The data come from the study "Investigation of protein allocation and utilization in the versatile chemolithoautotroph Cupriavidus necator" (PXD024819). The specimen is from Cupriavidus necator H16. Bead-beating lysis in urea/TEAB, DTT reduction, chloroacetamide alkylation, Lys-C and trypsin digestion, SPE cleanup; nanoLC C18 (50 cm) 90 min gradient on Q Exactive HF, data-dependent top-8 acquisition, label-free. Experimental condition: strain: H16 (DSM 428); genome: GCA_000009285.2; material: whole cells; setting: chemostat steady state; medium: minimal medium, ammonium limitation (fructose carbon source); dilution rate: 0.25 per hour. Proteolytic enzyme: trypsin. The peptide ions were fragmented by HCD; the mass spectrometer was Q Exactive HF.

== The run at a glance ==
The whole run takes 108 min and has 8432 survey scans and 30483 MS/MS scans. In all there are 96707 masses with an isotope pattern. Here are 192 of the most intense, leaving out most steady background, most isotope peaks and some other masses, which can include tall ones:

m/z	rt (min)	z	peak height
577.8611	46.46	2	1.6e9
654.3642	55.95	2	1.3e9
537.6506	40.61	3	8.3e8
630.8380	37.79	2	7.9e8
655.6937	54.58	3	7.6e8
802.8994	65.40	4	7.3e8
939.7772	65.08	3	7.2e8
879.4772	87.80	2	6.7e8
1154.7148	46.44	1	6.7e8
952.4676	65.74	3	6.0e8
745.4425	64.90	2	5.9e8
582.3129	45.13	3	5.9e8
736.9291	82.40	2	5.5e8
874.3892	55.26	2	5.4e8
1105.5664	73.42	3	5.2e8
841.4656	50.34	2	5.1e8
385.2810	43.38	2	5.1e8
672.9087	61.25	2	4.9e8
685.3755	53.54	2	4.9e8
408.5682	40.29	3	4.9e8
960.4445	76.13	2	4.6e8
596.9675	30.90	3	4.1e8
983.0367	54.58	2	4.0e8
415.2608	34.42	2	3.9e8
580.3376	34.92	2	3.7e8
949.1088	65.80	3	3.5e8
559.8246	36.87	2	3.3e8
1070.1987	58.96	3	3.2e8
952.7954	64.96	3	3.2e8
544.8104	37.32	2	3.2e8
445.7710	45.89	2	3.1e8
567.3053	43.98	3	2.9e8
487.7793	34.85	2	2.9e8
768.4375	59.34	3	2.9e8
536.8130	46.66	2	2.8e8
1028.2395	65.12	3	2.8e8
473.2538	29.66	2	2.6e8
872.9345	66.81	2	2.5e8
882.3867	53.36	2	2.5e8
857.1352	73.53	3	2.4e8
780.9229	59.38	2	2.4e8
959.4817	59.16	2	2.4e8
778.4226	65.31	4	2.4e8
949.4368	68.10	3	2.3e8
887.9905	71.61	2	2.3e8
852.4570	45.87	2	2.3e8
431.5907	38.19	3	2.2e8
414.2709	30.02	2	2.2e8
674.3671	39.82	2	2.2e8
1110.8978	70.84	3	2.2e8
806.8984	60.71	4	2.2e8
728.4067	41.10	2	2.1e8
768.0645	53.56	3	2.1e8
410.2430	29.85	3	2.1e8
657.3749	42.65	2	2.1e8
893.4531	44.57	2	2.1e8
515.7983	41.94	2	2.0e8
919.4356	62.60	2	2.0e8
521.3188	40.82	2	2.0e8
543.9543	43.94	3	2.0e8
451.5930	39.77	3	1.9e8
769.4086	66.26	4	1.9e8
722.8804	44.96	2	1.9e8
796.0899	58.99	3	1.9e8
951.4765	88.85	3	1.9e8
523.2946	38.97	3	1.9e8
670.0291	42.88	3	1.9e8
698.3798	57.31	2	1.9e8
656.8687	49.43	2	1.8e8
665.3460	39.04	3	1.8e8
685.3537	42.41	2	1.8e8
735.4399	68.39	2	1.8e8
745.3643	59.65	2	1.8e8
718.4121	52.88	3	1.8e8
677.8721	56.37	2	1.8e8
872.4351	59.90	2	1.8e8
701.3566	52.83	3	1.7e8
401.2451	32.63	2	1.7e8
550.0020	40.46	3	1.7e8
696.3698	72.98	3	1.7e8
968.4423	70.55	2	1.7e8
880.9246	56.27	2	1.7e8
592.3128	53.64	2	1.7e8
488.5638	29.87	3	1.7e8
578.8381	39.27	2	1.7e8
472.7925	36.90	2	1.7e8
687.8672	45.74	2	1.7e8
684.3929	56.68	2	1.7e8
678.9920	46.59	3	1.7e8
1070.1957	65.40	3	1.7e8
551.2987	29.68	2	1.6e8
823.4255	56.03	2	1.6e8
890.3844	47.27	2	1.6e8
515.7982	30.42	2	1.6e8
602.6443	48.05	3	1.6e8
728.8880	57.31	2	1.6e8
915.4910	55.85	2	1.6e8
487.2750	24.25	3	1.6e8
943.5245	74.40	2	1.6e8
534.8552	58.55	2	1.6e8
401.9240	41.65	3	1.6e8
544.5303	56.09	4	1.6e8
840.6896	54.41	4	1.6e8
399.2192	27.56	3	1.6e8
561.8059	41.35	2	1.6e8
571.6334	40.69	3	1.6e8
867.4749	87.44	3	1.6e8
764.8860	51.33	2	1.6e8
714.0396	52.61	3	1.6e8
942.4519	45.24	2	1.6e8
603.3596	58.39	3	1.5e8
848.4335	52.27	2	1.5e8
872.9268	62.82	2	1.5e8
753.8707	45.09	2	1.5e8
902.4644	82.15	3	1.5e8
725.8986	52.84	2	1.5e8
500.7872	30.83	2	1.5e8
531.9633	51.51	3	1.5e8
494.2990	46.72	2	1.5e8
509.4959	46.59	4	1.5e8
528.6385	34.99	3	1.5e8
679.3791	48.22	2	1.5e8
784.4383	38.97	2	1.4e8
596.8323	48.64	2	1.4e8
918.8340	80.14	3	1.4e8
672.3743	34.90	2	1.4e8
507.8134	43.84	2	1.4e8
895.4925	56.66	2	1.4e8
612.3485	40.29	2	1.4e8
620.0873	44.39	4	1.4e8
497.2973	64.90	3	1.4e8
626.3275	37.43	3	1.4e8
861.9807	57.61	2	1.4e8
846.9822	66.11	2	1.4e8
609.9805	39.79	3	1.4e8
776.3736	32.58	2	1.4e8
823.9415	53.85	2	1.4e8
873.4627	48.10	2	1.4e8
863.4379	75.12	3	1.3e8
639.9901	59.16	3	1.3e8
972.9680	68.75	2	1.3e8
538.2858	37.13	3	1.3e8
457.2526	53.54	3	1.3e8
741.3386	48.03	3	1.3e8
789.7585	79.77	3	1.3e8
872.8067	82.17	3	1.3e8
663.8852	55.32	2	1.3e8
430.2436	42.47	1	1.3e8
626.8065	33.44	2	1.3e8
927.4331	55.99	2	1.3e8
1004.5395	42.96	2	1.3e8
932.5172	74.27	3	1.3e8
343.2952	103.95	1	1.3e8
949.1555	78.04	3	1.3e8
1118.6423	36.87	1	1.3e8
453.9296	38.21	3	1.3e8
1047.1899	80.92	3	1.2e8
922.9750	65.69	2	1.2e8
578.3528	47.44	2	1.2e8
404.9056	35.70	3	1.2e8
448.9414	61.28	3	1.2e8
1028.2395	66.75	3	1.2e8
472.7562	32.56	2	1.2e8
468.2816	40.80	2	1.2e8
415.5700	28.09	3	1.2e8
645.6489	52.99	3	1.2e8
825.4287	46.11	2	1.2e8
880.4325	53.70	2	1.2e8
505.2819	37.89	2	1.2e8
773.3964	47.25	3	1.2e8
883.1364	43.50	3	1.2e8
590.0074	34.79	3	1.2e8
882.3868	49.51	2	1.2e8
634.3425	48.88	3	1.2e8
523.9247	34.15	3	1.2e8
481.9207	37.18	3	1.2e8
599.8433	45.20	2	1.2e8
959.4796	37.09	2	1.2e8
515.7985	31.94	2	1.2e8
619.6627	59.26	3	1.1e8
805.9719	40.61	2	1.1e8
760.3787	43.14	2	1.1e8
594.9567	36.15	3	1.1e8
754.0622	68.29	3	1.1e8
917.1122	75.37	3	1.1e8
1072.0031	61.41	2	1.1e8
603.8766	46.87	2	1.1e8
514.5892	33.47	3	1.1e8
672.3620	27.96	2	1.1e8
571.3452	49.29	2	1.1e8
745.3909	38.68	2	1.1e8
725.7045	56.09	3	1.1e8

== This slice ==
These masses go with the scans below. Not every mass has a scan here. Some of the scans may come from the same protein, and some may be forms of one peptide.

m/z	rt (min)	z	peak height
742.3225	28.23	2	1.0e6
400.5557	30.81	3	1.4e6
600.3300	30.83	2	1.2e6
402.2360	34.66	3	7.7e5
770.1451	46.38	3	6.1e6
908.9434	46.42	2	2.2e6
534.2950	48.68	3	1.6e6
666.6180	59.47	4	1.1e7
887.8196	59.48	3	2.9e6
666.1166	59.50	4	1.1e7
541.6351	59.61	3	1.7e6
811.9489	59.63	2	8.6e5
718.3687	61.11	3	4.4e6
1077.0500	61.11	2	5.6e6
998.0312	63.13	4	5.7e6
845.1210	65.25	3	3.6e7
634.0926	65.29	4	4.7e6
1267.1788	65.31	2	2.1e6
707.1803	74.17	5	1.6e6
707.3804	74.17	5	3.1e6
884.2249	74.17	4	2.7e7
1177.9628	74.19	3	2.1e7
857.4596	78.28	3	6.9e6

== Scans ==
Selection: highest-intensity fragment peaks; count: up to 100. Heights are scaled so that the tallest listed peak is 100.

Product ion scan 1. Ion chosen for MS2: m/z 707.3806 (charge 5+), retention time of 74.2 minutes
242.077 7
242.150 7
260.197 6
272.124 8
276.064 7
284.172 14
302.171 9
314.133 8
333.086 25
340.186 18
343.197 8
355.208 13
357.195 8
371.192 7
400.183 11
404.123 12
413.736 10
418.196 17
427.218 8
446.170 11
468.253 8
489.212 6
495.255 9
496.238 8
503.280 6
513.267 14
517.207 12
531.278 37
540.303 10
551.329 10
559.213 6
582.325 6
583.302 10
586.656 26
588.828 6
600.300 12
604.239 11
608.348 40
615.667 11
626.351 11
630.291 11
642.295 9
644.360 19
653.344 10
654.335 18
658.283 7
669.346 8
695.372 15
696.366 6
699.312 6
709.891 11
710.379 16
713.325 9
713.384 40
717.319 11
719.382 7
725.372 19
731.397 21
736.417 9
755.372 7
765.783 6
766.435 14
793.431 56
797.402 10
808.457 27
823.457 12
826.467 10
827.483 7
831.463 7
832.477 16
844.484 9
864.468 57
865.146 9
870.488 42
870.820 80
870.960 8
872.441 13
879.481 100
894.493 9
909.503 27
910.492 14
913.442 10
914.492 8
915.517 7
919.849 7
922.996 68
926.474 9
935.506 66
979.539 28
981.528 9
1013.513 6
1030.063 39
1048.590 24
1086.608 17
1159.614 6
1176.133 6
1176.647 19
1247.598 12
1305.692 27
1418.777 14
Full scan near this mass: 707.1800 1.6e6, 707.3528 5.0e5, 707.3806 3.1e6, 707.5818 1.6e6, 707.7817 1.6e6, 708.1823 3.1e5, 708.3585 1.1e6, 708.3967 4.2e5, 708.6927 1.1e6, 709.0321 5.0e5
Interpretation: STTQILSLAGC(cam)DLLTISPELLEQLAAGQGPVAHK picked at isotope +1
P(correct): 99%
Marked peaks: 242.15 = QI internal; 272.12 = b3-H2O; 276.06 = C(cam)D internal; 284.17 = y2; 302.17 = TIS internal; 314.13 = SPE internal; 333.09 = GC(cam)D internal; 340.19 = PEL internal; 343.20 = TQI internal; 355.21 = y3; 371.19 = LEQ internal; 400.18 = b4-H2O; 404.12 = AGC(cam)D internal; 418.20 = b4; 427.22 = ISPE internal; 446.17 = GC(cam)DL internal; 468.25 = y10++; 503.28 = a5; 513.27 = b5-H2O; 531.28 = b5; 551.33 = y5; 586.66 = y17+++; 588.83 = y12++; 608.35 = y6; 615.67 = y18+++; 626.35 = b6-H2O; 644.36 = b6; 653.34 = y13++; 709.89 = y14++; 713.38 = b7-H2O; 719.38 = y7-NH3; 731.40 = b7; 736.42 = y7; 766.44 = y15++; 793.43 = y8; 826.47 = b8-H2O; 844.48 = b8; 864.47 = y9; 870.96 = y17-NH3++; 879.48 = y17++; 914.49 = y18-NH3++; 915.52 = b9; 923.00 = y18++; 935.51 = y10; 979.54 = y19++; 1030.06 = y20++; 1048.59 = y11; 1086.61 = y21++; 1159.61 = y12-NH3; 1176.65 = y12; 1247.60 = b12; 1305.69 = y13; 1418.78 = y14

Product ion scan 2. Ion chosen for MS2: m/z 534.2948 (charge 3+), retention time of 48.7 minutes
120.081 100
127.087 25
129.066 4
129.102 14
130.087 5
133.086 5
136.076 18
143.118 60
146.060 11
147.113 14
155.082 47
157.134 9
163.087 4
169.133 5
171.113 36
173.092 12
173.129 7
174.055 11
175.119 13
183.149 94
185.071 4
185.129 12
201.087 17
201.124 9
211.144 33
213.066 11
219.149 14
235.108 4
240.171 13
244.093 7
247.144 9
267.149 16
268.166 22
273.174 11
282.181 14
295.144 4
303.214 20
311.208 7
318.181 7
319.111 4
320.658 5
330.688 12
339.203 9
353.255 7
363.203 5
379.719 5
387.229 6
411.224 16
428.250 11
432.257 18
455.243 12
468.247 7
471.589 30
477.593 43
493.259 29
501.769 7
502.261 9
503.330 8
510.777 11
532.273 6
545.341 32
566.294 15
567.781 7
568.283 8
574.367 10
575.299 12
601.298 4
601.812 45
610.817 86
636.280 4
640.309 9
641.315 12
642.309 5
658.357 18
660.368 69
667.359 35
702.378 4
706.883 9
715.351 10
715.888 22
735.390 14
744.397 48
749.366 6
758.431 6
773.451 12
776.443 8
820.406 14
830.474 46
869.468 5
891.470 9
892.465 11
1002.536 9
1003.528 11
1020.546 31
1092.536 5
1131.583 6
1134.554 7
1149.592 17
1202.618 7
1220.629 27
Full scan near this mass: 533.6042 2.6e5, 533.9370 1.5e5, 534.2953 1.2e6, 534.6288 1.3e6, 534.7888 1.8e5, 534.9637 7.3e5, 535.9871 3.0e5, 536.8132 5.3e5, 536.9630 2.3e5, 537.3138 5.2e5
Interpretation: LGPIAEW(kyn)GLDLERK
P(correct): 90%
Marked peaks: 127.09 = GP-CO internal; 129.10 = y1-H2O; 130.09 = y1-NH3; 143.12 = a2; 147.11 = y1; 155.08 = GP internal; 157.13 = IA-CO internal; 171.11 = b2; 173.09 = AE-CO internal; 183.15 = PI-CO internal; 185.13 = IA internal; 201.09 = AE internal; 211.14 = PI internal; 240.17 = a3; 268.17 = b3; 273.17 = y4++; 282.18 = PIA internal; 303.21 = y2; 330.69 = y5++; 339.20 = GPIA internal; 387.23 = y6++; 411.22 = PIAE internal; 432.26 = y3; 477.59 = y12+++; 501.77 = y8-H2O++; 502.26 = y8-NH3++; 510.78 = y8++; 545.34 = y4; 566.29 = y9-H2O++; 575.30 = y9++; 601.30 = PIAEW(kyn) internal; 601.81 = y10-H2O++; 610.82 = y10++; 658.36 = y11-H2O++; 660.37 = y5; 667.36 = y11++; 706.88 = y12-H2O++; 715.89 = y12++; 735.39 = y13-H2O++; 744.40 = y13++; 773.45 = y6; 830.47 = y7; 1002.54 = y8-H2O; 1003.53 = y8-NH3; 1020.55 = y8; 1131.58 = y9-H2O; 1149.59 = y9; 1202.62 = y10-H2O; 1220.63 = y10

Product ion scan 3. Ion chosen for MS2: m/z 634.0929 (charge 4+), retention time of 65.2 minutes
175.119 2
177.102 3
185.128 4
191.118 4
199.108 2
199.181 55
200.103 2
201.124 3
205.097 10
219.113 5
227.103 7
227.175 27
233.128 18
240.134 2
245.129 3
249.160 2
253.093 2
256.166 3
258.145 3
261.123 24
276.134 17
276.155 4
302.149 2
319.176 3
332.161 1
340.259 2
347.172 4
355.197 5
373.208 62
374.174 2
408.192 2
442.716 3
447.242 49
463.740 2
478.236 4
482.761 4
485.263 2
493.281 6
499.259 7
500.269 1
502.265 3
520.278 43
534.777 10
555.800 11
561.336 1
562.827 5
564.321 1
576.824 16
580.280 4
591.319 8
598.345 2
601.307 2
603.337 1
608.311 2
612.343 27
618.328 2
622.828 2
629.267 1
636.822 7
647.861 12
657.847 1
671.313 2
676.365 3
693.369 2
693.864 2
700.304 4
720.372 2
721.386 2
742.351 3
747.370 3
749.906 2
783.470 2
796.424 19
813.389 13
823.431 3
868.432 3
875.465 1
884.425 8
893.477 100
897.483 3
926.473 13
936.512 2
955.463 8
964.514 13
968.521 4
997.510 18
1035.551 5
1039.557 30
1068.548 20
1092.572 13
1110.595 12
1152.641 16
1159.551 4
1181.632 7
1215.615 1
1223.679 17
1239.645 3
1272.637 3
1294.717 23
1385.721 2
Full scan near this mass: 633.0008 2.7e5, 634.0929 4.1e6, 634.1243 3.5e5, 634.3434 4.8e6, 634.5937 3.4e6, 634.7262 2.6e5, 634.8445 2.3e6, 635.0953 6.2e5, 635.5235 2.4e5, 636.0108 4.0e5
Interpretation: LILSGFHEAALAAFGAAPYIFPEK
P(correct): 99%
Marked peaks: 177.10 = GF-CO internal; 185.13 = AL internal; 191.12 = AF-CO internal; 199.11 = PE-CO internal; 199.18 = a2; 200.10 = GAA internal; 201.12 = LS internal; 205.10 = GF internal; 219.11 = AF internal; 227.10 = PE internal; 227.18 = b2; 233.13 = PY-CO internal; 240.13 = AAP internal; 245.13 = FP internal; 256.17 = AAL internal; 258.15 = y2-H2O; 261.12 = PY internal; 276.13 = AFG internal; 276.16 = y2; 332.16 = APY internal; 340.26 = b3; 347.17 = AAFG internal; 355.20 = y3-H2O; 373.21 = y3; 374.17 = FPE internal; 447.24 = y7++; 482.76 = y8++; 502.27 = y4-H2O; 520.28 = y4; 576.82 = b11++; 603.34 = b12-H2O++; 612.34 = b12++; 618.33 = PYIFP internal; 647.86 = b13++; 747.37 = PYIFPE internal; 749.91 = b15++; 796.42 = y6; 875.47 = y7-H2O; 893.48 = y7; 897.48 = b8; 964.51 = y8; 968.52 = b9; 1035.55 = y9; 1039.56 = b10; 1092.57 = y10; 1152.64 = b11; 1223.68 = b12; 1239.65 = y11; 1294.72 = b13

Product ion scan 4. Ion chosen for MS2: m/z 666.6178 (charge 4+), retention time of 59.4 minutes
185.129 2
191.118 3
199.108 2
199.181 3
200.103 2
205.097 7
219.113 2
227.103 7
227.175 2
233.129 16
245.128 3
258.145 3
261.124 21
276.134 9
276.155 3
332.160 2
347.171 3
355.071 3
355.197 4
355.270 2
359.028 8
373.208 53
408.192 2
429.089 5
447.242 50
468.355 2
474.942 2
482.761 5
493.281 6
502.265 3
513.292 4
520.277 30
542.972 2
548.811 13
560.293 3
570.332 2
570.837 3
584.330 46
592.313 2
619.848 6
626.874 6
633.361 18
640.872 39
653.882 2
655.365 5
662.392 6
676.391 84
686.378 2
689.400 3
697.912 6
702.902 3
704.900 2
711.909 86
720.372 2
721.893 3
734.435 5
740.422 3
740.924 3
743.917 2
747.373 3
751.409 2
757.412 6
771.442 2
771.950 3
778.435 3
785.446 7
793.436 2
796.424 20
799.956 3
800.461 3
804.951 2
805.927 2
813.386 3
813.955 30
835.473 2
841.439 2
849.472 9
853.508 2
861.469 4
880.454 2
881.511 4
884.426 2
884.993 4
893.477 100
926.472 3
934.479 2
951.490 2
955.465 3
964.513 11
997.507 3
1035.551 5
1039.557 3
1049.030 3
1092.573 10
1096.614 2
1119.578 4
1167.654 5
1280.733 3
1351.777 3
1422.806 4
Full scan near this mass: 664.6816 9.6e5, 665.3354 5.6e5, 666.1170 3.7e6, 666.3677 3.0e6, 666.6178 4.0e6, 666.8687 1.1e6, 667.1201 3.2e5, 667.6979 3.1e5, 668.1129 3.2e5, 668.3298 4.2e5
Interpretation: KLILSGFHEAALAAFGAAPYIFPEK picked at isotope +2
P(correct): 99%
Marked peaks: 185.13 = AL internal; 191.12 = AF-CO internal; 199.11 = PE-CO internal; 199.18 = LI-CO internal; 200.10 = GAA internal; 205.10 = GF internal; 219.11 = AF internal; 227.10 = PE internal; 227.18 = LI internal; 233.13 = PY-CO internal; 245.13 = FP internal; 258.15 = y2-H2O; 261.12 = PY internal; 276.13 = AFG internal; 276.16 = y2; 332.16 = APY internal; 347.17 = AAFG internal; 355.20 = y3-H2O; 355.27 = b3; 373.21 = y3; 447.24 = y7++; 468.36 = b4; 474.94 = b14+++; 482.76 = y8++; 502.27 = y4-H2O; 513.29 = b9++; 520.28 = y4; 542.97 = b16+++; 548.81 = b10++; 584.33 = b11++; 633.36 = y5; 640.87 = b12++; 676.39 = b13++; 702.90 = b14-H2O++; 711.91 = b14++; 747.37 = PYIFPE internal; 785.45 = b15++; 796.42 = y6; 804.95 = b16-H2O++; 813.96 = b16++; 849.47 = b17++; 884.99 = b18++; 893.48 = y7; 964.51 = y8; 1035.55 = y9; 1092.57 = y10; 1096.61 = b10; 1167.65 = b11; 1280.73 = b12; 1351.78 = b13; 1422.81 = b14

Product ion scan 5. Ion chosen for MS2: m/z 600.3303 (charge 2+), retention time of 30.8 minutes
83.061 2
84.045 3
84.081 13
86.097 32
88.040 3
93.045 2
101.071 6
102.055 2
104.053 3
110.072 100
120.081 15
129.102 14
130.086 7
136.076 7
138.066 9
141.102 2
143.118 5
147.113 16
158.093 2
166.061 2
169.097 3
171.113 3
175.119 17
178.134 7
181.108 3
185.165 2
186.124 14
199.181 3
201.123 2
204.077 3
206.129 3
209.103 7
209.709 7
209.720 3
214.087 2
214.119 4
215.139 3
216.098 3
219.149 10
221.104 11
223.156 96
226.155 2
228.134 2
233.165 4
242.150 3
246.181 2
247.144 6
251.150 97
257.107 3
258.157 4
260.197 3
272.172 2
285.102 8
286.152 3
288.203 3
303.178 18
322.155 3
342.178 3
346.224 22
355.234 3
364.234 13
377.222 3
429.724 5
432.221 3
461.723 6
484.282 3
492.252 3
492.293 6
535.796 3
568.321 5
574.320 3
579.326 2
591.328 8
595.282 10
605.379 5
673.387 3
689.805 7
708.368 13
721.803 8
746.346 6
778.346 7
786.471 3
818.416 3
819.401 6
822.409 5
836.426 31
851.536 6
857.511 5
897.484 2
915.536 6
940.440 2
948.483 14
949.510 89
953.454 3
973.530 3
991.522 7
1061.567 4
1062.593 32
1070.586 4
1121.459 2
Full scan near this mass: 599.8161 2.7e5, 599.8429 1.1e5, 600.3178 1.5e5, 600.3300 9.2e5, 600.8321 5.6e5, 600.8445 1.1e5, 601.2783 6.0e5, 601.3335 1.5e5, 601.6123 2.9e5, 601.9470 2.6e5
Interpretation: HLIQLYEQR
P(correct): 99%
Marked peaks: 84.05 = imm(E-H2O); 86.10 = imm(L/I); 101.07 = imm(Q); 102.06 = imm(E); 110.07 = imm(H); 136.08 = imm(Y); 158.09 = y1-NH3; 175.12 = y1; 223.16 = a2; 242.15 = IQ internal; 251.15 = b2; 286.15 = y2-NH3; 303.18 = y2; 346.22 = b3-H2O; 355.23 = LIQ internal; 364.23 = b3; 432.22 = y3; 492.29 = b4; 591.33 = precursor-H2O++; 595.28 = y4; 605.38 = b5; 708.37 = y5; 818.42 = y6-H2O; 819.40 = y6-NH3; 836.43 = y6; 897.48 = b7; 949.51 = y7; 1062.59 = y8
Likely co-fragmented peptide: HITNLQDMVK (2+), giving 147.11 = y1; 246.18 = y2; 377.22 = y3; 492.25 = y4; 579.33 = b5; 822.41 = b7; 948.48 = y8; 953.45 = b8; 1061.57 = y9

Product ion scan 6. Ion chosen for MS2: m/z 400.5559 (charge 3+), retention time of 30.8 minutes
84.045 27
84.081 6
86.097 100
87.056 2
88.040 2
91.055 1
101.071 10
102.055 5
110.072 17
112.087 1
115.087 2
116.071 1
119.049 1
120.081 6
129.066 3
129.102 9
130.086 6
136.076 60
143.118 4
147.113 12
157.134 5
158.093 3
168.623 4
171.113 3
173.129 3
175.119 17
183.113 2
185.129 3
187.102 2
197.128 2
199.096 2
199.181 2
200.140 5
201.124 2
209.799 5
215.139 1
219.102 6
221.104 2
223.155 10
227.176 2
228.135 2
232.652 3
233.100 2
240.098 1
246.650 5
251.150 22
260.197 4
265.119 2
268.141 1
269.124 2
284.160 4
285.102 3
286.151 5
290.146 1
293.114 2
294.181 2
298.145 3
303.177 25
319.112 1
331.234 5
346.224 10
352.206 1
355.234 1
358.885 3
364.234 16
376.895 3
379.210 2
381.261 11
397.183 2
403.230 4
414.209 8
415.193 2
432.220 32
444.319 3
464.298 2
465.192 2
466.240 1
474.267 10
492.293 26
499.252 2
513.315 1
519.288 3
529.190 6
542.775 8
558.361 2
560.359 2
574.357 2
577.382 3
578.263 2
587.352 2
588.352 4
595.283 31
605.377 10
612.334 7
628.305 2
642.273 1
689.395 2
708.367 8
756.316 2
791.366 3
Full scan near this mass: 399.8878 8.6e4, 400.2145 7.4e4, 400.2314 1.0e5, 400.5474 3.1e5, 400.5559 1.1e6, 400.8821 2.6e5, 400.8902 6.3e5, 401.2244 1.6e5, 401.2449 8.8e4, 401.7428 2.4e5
Same neutral mass as scan 5, in a different charge state and at about the same time. Recurring here: that scan's b3, b4, b5, y1, y2, y3, y4 and y5.
Interpretation: HLIQLYEQR
P(correct): 99%
Marked peaks: 84.05 = imm(E-H2O); 86.10 = imm(L/I); 101.07 = imm(Q); 102.06 = imm(E); 110.07 = imm(H); 112.09 = imm(R-NH3); 136.08 = imm(Y); 158.09 = y1-NH3; 175.12 = y1; 199.18 = LI-CO internal; 223.16 = a2; 227.18 = LI internal; 246.65 = b4++; 251.15 = b2; 265.12 = YE-CO internal; 286.15 = y2-NH3; 293.11 = YE internal; 298.15 = y4++; 303.18 = y2; 346.22 = b3-H2O; 355.23 = LIQ internal; 364.23 = b3; 414.21 = y3-H2O; 415.19 = y3-NH3; 432.22 = y3; 464.30 = a4; 492.29 = b4; 577.38 = a5; 578.26 = y4-NH3; 588.35 = b5-NH3; 595.28 = y4; 605.38 = b5; 708.37 = y5
Likely co-fragmented peptide: M(ox)HPM(ox)LNIAIK (3+), giving 147.11 = y1; 260.20 = y2; 285.10 = b2; 331.23 = y3; 444.32 = y4; 529.19 = b4; 558.36 = y5; 642.27 = b5; 756.32 = b6

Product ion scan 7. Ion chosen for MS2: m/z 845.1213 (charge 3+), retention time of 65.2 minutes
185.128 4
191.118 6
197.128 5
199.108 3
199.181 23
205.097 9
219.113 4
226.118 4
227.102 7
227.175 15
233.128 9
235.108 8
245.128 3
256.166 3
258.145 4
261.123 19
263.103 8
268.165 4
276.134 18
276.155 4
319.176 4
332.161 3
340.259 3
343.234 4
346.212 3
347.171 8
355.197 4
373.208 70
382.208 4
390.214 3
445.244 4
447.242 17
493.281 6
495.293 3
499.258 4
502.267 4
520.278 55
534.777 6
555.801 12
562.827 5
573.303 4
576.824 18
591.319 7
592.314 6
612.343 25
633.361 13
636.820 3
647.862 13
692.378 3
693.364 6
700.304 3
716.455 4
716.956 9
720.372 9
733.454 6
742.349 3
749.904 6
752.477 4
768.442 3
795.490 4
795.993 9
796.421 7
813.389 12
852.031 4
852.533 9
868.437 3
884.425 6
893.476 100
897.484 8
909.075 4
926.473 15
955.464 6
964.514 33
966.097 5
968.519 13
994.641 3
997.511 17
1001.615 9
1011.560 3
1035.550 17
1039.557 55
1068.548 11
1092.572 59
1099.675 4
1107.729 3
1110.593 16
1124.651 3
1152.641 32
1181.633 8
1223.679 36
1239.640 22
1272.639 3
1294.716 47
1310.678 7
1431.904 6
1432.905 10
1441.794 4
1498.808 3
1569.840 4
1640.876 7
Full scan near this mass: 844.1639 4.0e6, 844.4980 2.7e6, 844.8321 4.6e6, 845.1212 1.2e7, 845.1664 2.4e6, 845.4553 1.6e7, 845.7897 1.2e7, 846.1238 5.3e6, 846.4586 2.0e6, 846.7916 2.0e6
The same neutral mass as scan 3, at another charge and at about the same time. Shared peaks include scan 3's y4, y6, y7, y7++, y8, y9, y10 and y11.
Interpretation: LILSGFHEAALAAFGAAPYIFPEK
P(correct): 99%
Marked peaks: 185.13 = AL internal; 191.12 = AF-CO internal; 199.11 = PE-CO internal; 199.18 = a2; 205.10 = GF internal; 219.11 = AF internal; 227.10 = PE internal; 227.18 = b2; 233.13 = PY-CO internal; 245.13 = FP internal; 256.17 = AAL internal; 258.15 = y2-H2O; 261.12 = PY internal; 276.13 = AFG internal; 276.16 = y2; 332.16 = APY internal; 340.26 = b3; 347.17 = AAFG internal; 355.20 = y3-H2O; 373.21 = y3; 445.24 = APYI internal; 447.24 = y7++; 502.27 = y4-H2O; 520.28 = y4; 576.82 = b11++; 612.34 = b12++; 633.36 = y5; 647.86 = b13++; 749.90 = b15++; 768.44 = b7; 796.42 = y6; 893.48 = y7; 897.48 = b8; 964.51 = y8; 968.52 = b9; 1011.56 = a10; 1035.55 = y9; 1039.56 = b10; 1092.57 = y10; 1124.65 = a11; 1152.64 = b11; 1223.68 = b12; 1239.64 = y11; 1294.72 = b13; 1310.68 = y12; 1441.79 = b14; 1498.81 = b15; 1569.84 = b16; 1640.88 = b17
Likely co-fragmented peptide: DFAPVANILSAPQVLVVRPSLPVK (3+), giving 263.10 = b2; 343.23 = y3; 994.64 = y9; 1107.73 = y10; 1431.90 = y13

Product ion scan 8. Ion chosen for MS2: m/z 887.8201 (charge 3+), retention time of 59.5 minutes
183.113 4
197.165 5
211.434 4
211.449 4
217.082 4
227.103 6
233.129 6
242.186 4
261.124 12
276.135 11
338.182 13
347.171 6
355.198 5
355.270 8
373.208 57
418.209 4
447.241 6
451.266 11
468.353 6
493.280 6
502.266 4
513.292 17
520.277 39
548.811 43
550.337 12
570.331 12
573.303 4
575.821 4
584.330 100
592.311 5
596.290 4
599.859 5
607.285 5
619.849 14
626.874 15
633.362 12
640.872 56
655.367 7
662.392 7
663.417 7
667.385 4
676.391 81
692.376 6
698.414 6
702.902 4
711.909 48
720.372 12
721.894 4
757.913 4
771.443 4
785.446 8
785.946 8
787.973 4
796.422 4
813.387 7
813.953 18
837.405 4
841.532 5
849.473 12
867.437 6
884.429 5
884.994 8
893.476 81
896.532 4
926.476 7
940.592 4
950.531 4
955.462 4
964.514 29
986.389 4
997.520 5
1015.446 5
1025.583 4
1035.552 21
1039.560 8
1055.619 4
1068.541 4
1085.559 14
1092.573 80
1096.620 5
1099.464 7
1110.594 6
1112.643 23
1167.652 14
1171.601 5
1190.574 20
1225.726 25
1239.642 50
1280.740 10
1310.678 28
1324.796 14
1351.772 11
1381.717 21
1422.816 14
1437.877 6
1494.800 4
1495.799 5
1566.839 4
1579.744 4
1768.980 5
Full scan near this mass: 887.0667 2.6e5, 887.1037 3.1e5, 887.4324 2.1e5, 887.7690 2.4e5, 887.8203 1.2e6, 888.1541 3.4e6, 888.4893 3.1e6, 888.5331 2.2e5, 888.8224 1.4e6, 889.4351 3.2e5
Against scan 3, this peptide measures about 128.10 Da heavier. Shared peaks include scan 3's y4, y6, y7, y7++, y8, y9, y10 and y11. Shifted by that mass: that scan's b2 to 355.27 (b3 here), b3 to 468.35 (b4 here), b8 to 1025.58 (b9 here), b9 to 1096.62 (b10 here), b10 to 1167.65 (b11 here).
Interpretation: KLILSGFHEAALAAFGAAPYIFPEK
P(correct): 99%
Marked peaks: 227.10 = PE internal; 233.13 = PY-CO internal; 242.19 = b2; 261.12 = PY internal; 276.14 = AFG internal; 347.17 = AAFG internal; 355.20 = y3-H2O; 355.27 = b3; 373.21 = y3; 447.24 = y7++; 468.35 = b4; 502.27 = y4-H2O; 513.29 = b9++; 520.28 = y4; 548.81 = b10++; 575.82 = b11-NH3++; 584.33 = b11++; 633.36 = y5; 640.87 = b12++; 667.39 = b13-H2O++; 676.39 = b13++; 702.90 = b14-H2O++; 711.91 = b14++; 785.45 = b15++; 785.95 = b15++ 13C; 796.42 = y6; 813.95 = b16++; 849.47 = b17++; 884.99 = b18++; 893.48 = y7; 896.53 = b8; 964.51 = y8; 1025.58 = b9; 1035.55 = y9; 1092.57 = y10; 1096.62 = b10; 1167.65 = b11; 1239.64 = y11; 1280.74 = b12; 1310.68 = y12; 1351.77 = b13; 1381.72 = y13; 1422.82 = b14; 1494.80 = y14; 1495.80 = y14 13C; 1768.98 = b18

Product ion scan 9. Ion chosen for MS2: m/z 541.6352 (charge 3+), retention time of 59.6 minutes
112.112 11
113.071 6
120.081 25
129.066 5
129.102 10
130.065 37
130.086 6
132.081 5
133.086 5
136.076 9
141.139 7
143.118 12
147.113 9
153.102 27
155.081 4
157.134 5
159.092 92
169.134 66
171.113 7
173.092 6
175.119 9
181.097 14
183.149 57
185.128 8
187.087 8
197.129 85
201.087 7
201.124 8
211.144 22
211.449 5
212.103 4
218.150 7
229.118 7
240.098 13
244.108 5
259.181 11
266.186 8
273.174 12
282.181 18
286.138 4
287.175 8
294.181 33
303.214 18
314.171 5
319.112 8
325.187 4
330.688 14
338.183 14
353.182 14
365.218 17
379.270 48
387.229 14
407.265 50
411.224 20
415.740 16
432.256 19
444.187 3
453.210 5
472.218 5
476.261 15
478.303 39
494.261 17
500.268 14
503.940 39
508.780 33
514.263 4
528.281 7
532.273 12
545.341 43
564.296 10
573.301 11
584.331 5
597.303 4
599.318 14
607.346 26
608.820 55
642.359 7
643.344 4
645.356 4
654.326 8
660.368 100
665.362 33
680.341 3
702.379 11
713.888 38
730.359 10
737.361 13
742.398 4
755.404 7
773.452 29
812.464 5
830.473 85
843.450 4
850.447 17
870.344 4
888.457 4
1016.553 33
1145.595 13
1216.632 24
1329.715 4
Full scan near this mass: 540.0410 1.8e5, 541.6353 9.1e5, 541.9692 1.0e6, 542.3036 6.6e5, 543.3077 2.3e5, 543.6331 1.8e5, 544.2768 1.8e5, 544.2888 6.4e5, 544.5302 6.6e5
Against scan 2, this peptide measures about 22.02 Da heavier. Shared peaks include that scan's y3, y4, y4++, y5, y5++, y6, y6++ and y7.
Interpretation: (+26)-LGPIAEWGLDLERK
P(correct): 90%
Marked peaks: 112.11 = a1; 129.10 = y1-H2O; 130.09 = y1-NH3; 143.12 = GL-CO internal; 147.11 = y1; 155.08 = GP internal; 157.13 = IA-CO internal; 159.09 = imm(W); 169.13 = a2; 171.11 = GL internal; 173.09 = AE-CO internal; 183.15 = PI-CO internal; 185.13 = IA internal; 197.13 = b2; 201.09 = AE internal; 201.12 = LD-CO internal; 211.14 = PI internal; 229.12 = LD internal; 244.11 = WG internal; 266.19 = a3; 273.17 = y4++; 282.18 = PIA internal; 286.14 = GLD internal; 294.18 = b3; 303.21 = y2; 314.17 = IAE internal; 330.69 = y5++; 379.27 = a4; 387.23 = y6++; 407.27 = b4; 411.22 = PIAE internal; 415.74 = y7++; 432.26 = y3; 444.19 = AEWG internal; 472.22 = WGLD internal; 476.26 = y12+++; 478.30 = b5; 500.27 = y8-NH3++; 508.78 = y8++; 514.26 = DLER internal; 545.34 = y4; 564.30 = y9-H2O++; 573.30 = y9++; 597.30 = PIAEW internal; 607.35 = b6; 608.82 = y10++; 642.36 = y5-H2O; 643.34 = y5-NH3; 654.33 = PIAEWG internal; 660.37 = y5; 665.36 = y11++; 713.89 = y12++; 742.40 = y13++; 773.45 = y6; 812.46 = y7-H2O; 830.47 = y7; 850.45 = b8; 1016.55 = y8; 1145.60 = y9; 1216.63 = y10; 1329.72 = y11

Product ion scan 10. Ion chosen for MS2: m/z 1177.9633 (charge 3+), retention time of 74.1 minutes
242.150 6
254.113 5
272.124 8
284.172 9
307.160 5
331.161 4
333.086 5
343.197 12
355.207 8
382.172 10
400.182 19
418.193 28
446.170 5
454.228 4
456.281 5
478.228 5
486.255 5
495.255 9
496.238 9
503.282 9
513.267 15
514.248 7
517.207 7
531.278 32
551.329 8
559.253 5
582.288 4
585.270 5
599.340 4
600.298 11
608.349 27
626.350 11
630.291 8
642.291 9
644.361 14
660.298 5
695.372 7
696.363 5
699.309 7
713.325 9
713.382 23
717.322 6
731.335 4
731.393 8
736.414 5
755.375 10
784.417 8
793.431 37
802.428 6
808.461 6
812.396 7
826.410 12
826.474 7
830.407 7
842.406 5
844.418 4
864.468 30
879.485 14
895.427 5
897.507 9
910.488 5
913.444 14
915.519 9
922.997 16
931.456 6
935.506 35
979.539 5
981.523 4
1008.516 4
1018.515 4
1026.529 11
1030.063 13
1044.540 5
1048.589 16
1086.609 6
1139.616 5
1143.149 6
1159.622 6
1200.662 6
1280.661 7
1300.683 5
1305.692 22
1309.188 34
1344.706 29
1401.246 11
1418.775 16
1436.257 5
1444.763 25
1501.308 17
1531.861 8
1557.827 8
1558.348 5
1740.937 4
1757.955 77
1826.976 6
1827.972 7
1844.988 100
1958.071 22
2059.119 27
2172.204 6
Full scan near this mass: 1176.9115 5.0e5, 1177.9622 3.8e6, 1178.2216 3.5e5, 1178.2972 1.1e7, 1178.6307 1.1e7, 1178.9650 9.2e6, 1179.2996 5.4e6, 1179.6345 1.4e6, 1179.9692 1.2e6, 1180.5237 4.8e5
Interpretation: STTQILSLAGC(cam)DLLTISPELLEQLAAGQGPVAHK
P(correct): 99%
Marked peaks: 242.15 = QI internal; 272.12 = b3-H2O; 284.17 = y2; 331.16 = TTQ internal; 333.09 = GC(cam)D internal; 343.20 = TQI internal; 355.21 = y3; 400.18 = b4-H2O; 418.19 = b4; 446.17 = GC(cam)DL internal; 456.28 = TQIL internal; 503.28 = a5; 513.27 = b5-H2O; 514.25 = b5-NH3; 531.28 = b5; 551.33 = y5; 608.35 = y6; 626.35 = b6-H2O; 644.36 = b6; 713.38 = b7-H2O; 731.39 = b7; 736.41 = y7; 793.43 = y8; 826.47 = b8-H2O; 864.47 = y9; 879.49 = y17++; 897.51 = b9-H2O; 915.52 = b9; 923.00 = y18++; 935.51 = y10; 979.54 = y19++; 1030.06 = y20++; 1048.59 = y11; 1086.61 = y21++; 1143.15 = y22++; 1159.62 = y12-NH3; 1200.66 = y23++; 1300.68 = y25-NH3++; 1305.69 = y13; 1309.19 = y25++; 1344.71 = y26++; 1401.25 = y27++; 1418.78 = y14; 1436.26 = y28-NH3++; 1444.76 = y28++; 1501.31 = y29++; 1531.86 = y15; 1740.94 = y17-NH3; 1757.96 = y17; 1826.98 = y18-H2O; 1827.97 = y18-NH3; 1844.99 = y18; 1958.07 = y19; 2059.12 = y20; 2172.20 = y21

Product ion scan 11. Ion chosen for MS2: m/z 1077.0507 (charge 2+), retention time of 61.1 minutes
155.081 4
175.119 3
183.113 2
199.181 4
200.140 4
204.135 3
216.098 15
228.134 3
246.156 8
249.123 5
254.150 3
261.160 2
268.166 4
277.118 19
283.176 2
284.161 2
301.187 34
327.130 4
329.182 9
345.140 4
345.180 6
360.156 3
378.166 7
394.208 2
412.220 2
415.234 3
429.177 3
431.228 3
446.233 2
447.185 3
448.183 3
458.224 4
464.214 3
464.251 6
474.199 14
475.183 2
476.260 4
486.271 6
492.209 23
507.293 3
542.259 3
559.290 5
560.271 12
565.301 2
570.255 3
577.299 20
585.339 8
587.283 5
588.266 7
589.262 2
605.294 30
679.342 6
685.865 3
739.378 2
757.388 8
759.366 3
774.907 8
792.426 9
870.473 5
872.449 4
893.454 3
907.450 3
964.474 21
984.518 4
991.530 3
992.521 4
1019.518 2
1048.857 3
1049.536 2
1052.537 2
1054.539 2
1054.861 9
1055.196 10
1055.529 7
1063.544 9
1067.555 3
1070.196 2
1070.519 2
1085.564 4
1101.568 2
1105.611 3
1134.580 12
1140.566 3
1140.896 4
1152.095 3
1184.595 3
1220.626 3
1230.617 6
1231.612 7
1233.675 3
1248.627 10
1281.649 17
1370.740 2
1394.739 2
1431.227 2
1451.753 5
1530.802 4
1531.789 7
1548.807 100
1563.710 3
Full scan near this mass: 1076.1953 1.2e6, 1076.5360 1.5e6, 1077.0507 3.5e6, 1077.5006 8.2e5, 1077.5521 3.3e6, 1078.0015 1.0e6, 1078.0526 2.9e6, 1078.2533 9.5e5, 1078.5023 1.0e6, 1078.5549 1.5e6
Interpretation: FETNIPGIFAVGDINTYPGK
P(correct): 99%
Marked peaks: 155.08 = PG internal; 200.14 = NI-CO internal; 204.14 = y2; 216.10 = TN internal; 228.13 = NI internal; 249.12 = a2; 261.16 = IF internal; 268.17 = IPG internal; 277.12 = b2; 283.18 = y3-H2O; 284.16 = y3-NH3; 301.19 = y3; 327.13 = ETN-H2O internal; 329.18 = TNI internal; 345.14 = ETN internal; 360.16 = b3-H2O; 378.17 = b3; 415.23 = PGIF internal; 458.22 = ETNI internal; 464.21 = a4; 464.25 = y4; 474.20 = b4-H2O; 475.18 = b4-NH3; 486.27 = PGIFA internal; 492.21 = b4; 565.30 = y5; 577.30 = a5; 585.34 = PGIFAV internal; 587.28 = b5-H2O; 588.27 = b5-NH3; 605.29 = b5; 679.34 = y6; 759.37 = b7; 774.91 = y15++; 792.43 = y7; 872.45 = b8; 907.45 = y8; 964.47 = y9; 991.53 = a9; 1019.52 = b9; 1063.54 = y10; 1134.58 = y11; 1281.65 = y12; 1394.74 = y13; 1451.75 = y14; 1530.80 = y15-H2O; 1531.79 = y15-NH3; 1548.81 = y15

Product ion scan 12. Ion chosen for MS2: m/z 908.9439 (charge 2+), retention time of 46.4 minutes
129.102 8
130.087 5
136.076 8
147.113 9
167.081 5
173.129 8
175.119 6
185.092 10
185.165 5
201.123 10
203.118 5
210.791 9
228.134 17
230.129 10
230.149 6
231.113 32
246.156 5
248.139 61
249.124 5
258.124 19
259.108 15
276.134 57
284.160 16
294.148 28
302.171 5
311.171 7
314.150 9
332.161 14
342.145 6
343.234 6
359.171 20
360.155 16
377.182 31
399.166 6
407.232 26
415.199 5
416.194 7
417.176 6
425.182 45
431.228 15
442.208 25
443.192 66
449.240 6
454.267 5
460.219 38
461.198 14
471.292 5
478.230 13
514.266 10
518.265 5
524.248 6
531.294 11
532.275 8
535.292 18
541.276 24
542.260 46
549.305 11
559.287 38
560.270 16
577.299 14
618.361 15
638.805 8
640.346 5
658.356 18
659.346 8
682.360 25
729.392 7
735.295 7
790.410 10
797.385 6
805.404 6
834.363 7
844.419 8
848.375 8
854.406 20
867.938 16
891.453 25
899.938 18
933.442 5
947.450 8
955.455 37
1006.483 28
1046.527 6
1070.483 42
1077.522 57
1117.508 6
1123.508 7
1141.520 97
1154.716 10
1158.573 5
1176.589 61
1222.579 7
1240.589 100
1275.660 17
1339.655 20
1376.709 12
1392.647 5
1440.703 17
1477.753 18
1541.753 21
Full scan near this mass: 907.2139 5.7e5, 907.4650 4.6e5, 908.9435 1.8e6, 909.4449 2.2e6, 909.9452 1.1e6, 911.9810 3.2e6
Interpretation: QFTTVVADTGDFQLM(ox)K
P(correct): 99%
Marked peaks: 129.10 = y1-H2O; 130.09 = y1-NH3; 147.11 = y1; 173.13 = TV-CO internal; 201.12 = TV internal; 230.15 = y2-CH4SO; 231.11 = FT-H2O internal; 248.14 = a2; 249.12 = FT internal; 258.12 = b2-H2O; 259.11 = b2-NH3; 276.13 = b2; 284.16 = TTV-H2O internal; 294.15 = y2; 302.17 = TTV internal; 343.23 = y3-CH4SO; 359.17 = b3-H2O; 360.16 = b3-NH3; 377.18 = b3; 407.23 = y3; 449.24 = FTTV internal; 460.22 = b4-H2O; 471.29 = y4-CH4SO; 478.23 = b4; 518.27 = y4-NH3; 535.29 = y4; 549.31 = a5; 559.29 = b5-H2O; 560.27 = b5-NH3; 577.30 = b5; 618.36 = y5-CH4SO; 658.36 = b6-H2O; 659.35 = b6-NH3; 682.36 = y5; 729.39 = b7-H2O; 790.41 = y7-CH4SO; 797.39 = y6; 844.42 = b8-H2O; 854.41 = y7; 891.45 = y8-CH4SO; 899.94 = precursor-H2O++; 955.46 = y8; 1006.48 = y9-CH4SO; 1070.48 = y9; 1077.52 = y10-CH4SO; 1117.51 = b11-H2O; 1123.51 = y10-H2O; 1141.52 = y10; 1176.59 = y11-CH4SO; 1222.58 = y11-H2O; 1240.59 = y11; 1275.66 = y12-CH4SO; 1339.66 = y12; 1376.71 = y13-CH4SO; 1392.65 = b13-H2O; 1440.70 = y13; 1477.75 = y14-CH4SO; 1541.75 = y14

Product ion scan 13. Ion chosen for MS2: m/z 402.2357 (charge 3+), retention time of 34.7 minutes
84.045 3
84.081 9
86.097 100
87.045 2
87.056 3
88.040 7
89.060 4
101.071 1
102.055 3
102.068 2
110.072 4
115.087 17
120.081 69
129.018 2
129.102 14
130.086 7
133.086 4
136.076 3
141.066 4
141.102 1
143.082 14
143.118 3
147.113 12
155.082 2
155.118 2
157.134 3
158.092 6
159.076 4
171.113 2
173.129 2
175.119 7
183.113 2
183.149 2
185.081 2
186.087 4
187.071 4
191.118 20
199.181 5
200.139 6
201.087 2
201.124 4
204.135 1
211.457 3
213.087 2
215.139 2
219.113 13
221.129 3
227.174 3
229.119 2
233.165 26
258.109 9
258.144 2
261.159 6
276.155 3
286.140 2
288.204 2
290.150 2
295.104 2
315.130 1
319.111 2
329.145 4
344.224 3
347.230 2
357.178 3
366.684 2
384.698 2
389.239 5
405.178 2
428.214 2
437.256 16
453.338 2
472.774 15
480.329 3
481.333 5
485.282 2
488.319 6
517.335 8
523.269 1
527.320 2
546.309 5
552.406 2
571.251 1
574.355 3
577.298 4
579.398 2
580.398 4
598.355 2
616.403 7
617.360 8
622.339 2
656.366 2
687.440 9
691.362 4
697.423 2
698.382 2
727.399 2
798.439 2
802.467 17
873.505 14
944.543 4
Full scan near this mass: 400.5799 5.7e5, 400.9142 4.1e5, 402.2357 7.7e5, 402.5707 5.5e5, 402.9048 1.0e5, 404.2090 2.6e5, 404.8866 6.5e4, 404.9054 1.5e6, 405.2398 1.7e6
Interpretation: LFAADAVKLEK
P(correct): 99%
Marked peaks: 84.05 = imm(E-H2O); 84.08 = imm(K-NH3); 86.10 = imm(L/I); 88.04 = imm(D); 102.06 = imm(E); 115.09 = AA-CO internal; 120.08 = imm(F); 129.10 = y1-H2O; 130.09 = y1-NH3; 143.08 = AA internal; 143.12 = AV-CO internal; 147.11 = y1; 159.08 = AD-CO internal; 171.11 = AV internal; 187.07 = AD internal; 191.12 = FA-CO internal; 219.11 = FA internal; 233.17 = a2; 258.11 = AAD internal; 258.14 = y2-H2O; 261.16 = b2; 276.16 = y2; 286.14 = DAV internal; 290.15 = FAA internal; 329.15 = AADA internal; 344.22 = y6++; 357.18 = ADAV internal; 389.24 = y3; 405.18 = FAAD internal; 437.26 = y8++; 472.77 = y9++; 517.34 = y4; 546.31 = y10++; 616.40 = y5; 687.44 = y6; 802.47 = y7; 873.51 = y8; 944.54 = y9

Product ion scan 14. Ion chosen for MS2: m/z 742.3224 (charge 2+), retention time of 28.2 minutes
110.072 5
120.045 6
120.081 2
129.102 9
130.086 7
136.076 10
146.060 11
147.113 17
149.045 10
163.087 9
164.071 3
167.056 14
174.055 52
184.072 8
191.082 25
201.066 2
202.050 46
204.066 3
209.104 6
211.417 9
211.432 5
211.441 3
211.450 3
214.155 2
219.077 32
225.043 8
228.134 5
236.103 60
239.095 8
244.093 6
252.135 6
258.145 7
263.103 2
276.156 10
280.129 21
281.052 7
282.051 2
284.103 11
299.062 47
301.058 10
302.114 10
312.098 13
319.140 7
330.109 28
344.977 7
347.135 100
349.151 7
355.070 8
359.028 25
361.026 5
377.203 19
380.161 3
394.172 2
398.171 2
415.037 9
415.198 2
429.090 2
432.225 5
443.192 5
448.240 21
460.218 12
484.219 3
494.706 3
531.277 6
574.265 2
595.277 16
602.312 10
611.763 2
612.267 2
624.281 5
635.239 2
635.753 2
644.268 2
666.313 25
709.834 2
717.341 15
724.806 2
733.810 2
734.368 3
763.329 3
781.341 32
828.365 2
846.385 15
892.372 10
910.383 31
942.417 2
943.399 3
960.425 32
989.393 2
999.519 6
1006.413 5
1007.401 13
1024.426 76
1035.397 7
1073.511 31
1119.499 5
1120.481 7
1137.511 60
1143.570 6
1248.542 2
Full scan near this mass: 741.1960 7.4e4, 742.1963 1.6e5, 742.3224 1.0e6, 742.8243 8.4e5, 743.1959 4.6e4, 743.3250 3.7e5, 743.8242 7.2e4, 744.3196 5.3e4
Interpretation: W(diox)QLNEDAM(ox)ATEK
P(correct): 90%
Marked peaks: 129.10 = y1-H2O; 130.09 = y1-NH3; 147.11 = y1; 191.08 = a1; 228.13 = LN internal; 244.09 = NE internal; 258.15 = y2-H2O; 276.16 = y2; 319.14 = a2; 330.11 = b2-NH3; 347.14 = b2; 377.20 = y3; 432.23 = a3; 443.19 = b3-NH3; 448.24 = y4; 460.22 = b3; 531.28 = y5-CH4SO; 574.27 = b4; 595.28 = y5; 602.31 = y6-CH4SO; 624.28 = y11-H2O++; 666.31 = y6; 717.34 = y7-CH4SO; 733.81 = precursor-NH3++; 763.33 = y7-H2O; 781.34 = y7; 846.39 = y8-CH4SO; 892.37 = y8-H2O; 910.38 = y8; 960.43 = y9-CH4SO; 1006.41 = y9-H2O; 1007.40 = y9-NH3; 1024.43 = y9; 1073.51 = y10-CH4SO; 1119.50 = y10-H2O; 1120.48 = y10-NH3; 1137.51 = y10; 1248.54 = y11-NH3

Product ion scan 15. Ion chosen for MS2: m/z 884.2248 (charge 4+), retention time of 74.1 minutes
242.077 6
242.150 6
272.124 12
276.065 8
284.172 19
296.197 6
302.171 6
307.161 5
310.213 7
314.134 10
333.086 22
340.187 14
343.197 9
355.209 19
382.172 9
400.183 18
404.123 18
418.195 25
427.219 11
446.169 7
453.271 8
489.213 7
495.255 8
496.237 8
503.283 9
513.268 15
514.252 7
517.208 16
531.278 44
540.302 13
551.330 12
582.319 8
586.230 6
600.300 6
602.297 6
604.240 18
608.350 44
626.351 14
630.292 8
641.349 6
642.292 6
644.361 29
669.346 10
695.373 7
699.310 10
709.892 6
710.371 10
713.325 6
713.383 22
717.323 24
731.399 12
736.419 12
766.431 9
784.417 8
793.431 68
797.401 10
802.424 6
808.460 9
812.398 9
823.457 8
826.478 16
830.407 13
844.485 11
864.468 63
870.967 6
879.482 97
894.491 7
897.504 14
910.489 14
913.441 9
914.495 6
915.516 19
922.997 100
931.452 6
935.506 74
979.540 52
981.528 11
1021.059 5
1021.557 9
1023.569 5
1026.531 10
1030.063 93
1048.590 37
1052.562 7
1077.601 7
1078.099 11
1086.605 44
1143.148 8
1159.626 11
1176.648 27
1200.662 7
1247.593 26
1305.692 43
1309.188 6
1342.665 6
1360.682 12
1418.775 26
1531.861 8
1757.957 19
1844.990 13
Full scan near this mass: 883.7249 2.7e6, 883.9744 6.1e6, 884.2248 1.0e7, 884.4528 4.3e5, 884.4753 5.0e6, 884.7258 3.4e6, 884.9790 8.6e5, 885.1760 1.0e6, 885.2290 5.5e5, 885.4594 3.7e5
Interpretation: STTQILSLAGC(cam)DLLTISPELLEQLAAGQGPVAHK picked at isotope +2
P(correct): 99%
Marked peaks: 242.15 = QI internal; 272.12 = b3-H2O; 276.07 = C(cam)D internal; 284.17 = y2; 302.17 = TIS internal; 314.13 = SPE internal; 333.09 = GC(cam)D internal; 340.19 = PEL internal; 343.20 = TQI internal; 355.21 = y3; 400.18 = b4-H2O; 404.12 = AGC(cam)D internal; 418.20 = b4; 427.22 = ISPE internal; 446.17 = GC(cam)DL internal; 453.27 = PELL internal; 503.28 = a5; 513.27 = b5-H2O; 514.25 = b5-NH3; 531.28 = b5; 551.33 = y5; 608.35 = y6; 626.35 = b6-H2O; 644.36 = b6; 709.89 = y14++; 710.37 = PELLEQ internal; 713.38 = b7-H2O; 731.40 = b7; 766.43 = y15++; 793.43 = y8; 844.49 = b8; 864.47 = y9; 870.97 = y17-NH3++; 879.48 = y17++; 897.50 = b9-H2O; 915.52 = b9; 923.00 = y18++; 935.51 = y10; 979.54 = y19++; 1021.06 = y20-H2O++; 1021.56 = y20-NH3++; 1030.06 = y20++; 1048.59 = y11; 1077.60 = y21-H2O++; 1078.10 = y21-NH3++; 1086.61 = y21++; 1143.15 = y22++; 1159.63 = y12-NH3; 1176.65 = y12; 1200.66 = y23++; 1247.59 = b12; 1305.69 = y13; 1309.19 = y25++; 1342.67 = b13-H2O; 1360.68 = b13; 1418.78 = y14; 1531.86 = y15; 1757.96 = y17; 1844.99 = y18

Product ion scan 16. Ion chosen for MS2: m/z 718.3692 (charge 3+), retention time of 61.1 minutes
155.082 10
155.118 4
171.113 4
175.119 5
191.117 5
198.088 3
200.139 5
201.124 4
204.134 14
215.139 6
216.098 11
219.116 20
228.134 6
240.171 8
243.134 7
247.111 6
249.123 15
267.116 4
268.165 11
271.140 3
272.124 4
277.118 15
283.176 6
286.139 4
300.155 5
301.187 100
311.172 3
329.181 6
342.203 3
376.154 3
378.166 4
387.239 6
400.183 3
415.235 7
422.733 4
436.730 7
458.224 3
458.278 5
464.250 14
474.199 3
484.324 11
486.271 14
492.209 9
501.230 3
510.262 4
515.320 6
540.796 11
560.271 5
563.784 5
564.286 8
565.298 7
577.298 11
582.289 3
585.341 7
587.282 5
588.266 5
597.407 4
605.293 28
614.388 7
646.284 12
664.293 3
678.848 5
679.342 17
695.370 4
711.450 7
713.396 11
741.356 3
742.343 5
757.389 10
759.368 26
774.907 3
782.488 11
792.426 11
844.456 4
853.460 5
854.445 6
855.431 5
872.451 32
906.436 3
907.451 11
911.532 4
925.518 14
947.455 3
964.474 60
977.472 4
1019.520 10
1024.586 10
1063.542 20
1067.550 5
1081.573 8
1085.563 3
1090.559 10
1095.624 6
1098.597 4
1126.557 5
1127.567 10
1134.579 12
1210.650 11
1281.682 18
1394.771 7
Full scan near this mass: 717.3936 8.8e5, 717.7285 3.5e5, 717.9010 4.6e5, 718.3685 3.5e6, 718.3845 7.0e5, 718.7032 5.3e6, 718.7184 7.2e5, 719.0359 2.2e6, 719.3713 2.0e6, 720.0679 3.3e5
The same neutral mass as scan 11, in a different charge state and at about the same time. The peaks in common include that scan's y5, y6, y7, y8, y9, y10, y11 and y15++.
Interpretation: FETNIPGIFAVGDINTYPGK
P(correct): 99%
Marked peaks: 155.08 = PG internal; 171.11 = GI internal; 198.09 = TN-H2O internal; 200.14 = NI-CO internal; 204.13 = y2; 216.10 = TN internal; 228.13 = NI internal; 249.12 = a2; 268.17 = IPG internal; 272.12 = VGD internal; 277.12 = b2; 283.18 = y3-H2O; 286.14 = GDI internal; 301.19 = y3; 311.17 = TNI-H2O internal; 329.18 = TNI internal; 378.17 = b3; 400.18 = GDIN internal; 415.24 = PGIF internal; 458.22 = ETNI internal; 464.25 = y4; 474.20 = b4-H2O; 486.27 = PGIFA internal; 492.21 = b4; 565.30 = y5; 577.30 = a5; 585.34 = PGIFAV internal; 587.28 = b5-H2O; 588.27 = b5-NH3; 605.29 = b5; 679.34 = y6; 741.36 = b7-H2O; 742.34 = b7-NH3; 759.37 = b7; 774.91 = y15++; 792.43 = y7; 844.46 = a8; 854.45 = b8-H2O; 855.43 = b8-NH3; 872.45 = b8; 907.45 = y8; 947.46 = y9-NH3; 964.47 = y9; 1019.52 = b9; 1063.54 = y10; 1090.56 = b10; 1134.58 = y11

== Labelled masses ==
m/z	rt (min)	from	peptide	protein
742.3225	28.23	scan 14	W(diox)QLNEDAM(ox)ATEK	tal
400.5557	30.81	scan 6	HLIQLYEQR	tal
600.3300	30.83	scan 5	HLIQLYEQR	tal
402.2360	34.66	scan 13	LFAADAVKLEK	tal
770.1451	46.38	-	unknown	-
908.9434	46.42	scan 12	QFTTVVADTGDFQLM(ox)K	tal
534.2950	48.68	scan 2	LGPIAEW(kyn)GLDLERK	H16_A2592
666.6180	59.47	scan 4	KLILSGFHEAALAAFGAAPYIFPEK picked at isotope +2	H16_A2592
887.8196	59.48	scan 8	KLILSGFHEAALAAFGAAPYIFPEK	H16_A2592
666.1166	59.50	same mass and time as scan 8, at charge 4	KLILSGFHEAALAAFGAAPYIFPEK	H16_A2592
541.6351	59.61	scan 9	(+26)-LGPIAEWGLDLERK	H16_A2592
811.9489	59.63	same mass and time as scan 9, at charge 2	(+26)-LGPIAEWGLDLERK	H16_A2592
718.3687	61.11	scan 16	FETNIPGIFAVGDINTYPGK	H16_A2592
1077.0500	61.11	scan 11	FETNIPGIFAVGDINTYPGK	H16_A2592
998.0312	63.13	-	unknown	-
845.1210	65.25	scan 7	LILSGFHEAALAAFGAAPYIFPEK	H16_A2592
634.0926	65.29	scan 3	LILSGFHEAALAAFGAAPYIFPEK	H16_A2592
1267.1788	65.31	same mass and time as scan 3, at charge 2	LILSGFHEAALAAFGAAPYIFPEK	H16_A2592
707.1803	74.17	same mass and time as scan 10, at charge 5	STTQILSLAGC(cam)DLLTISPELLEQLAAGQGPVAHK	tal
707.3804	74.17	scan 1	STTQILSLAGC(cam)DLLTISPELLEQLAAGQGPVAHK picked at isotope +1	tal
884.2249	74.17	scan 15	STTQILSLAGC(cam)DLLTISPELLEQLAAGQGPVAHK picked at isotope +2	tal
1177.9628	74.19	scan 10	STTQILSLAGC(cam)DLLTISPELLEQLAAGQGPVAHK	tal
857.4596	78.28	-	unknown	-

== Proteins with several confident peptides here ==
- Scans 1, 5, 6, 10, 12, 13, 14 and 15: 5 peptides of Transaldolase (tal, Q0K979). These scans cover residues 9-24, 108-116, 227-260, 283-294 and 301-311 of its 318 residues.
- Scans 2, 3, 4, 7, 8, 9, 11 and 16: 4 peptides of Ferredoxin--NADP reductase 2 (H16_A2592, Q0K8J6). These scans cover residues 277-290, 299-318 and 320-344 of its 369 residues.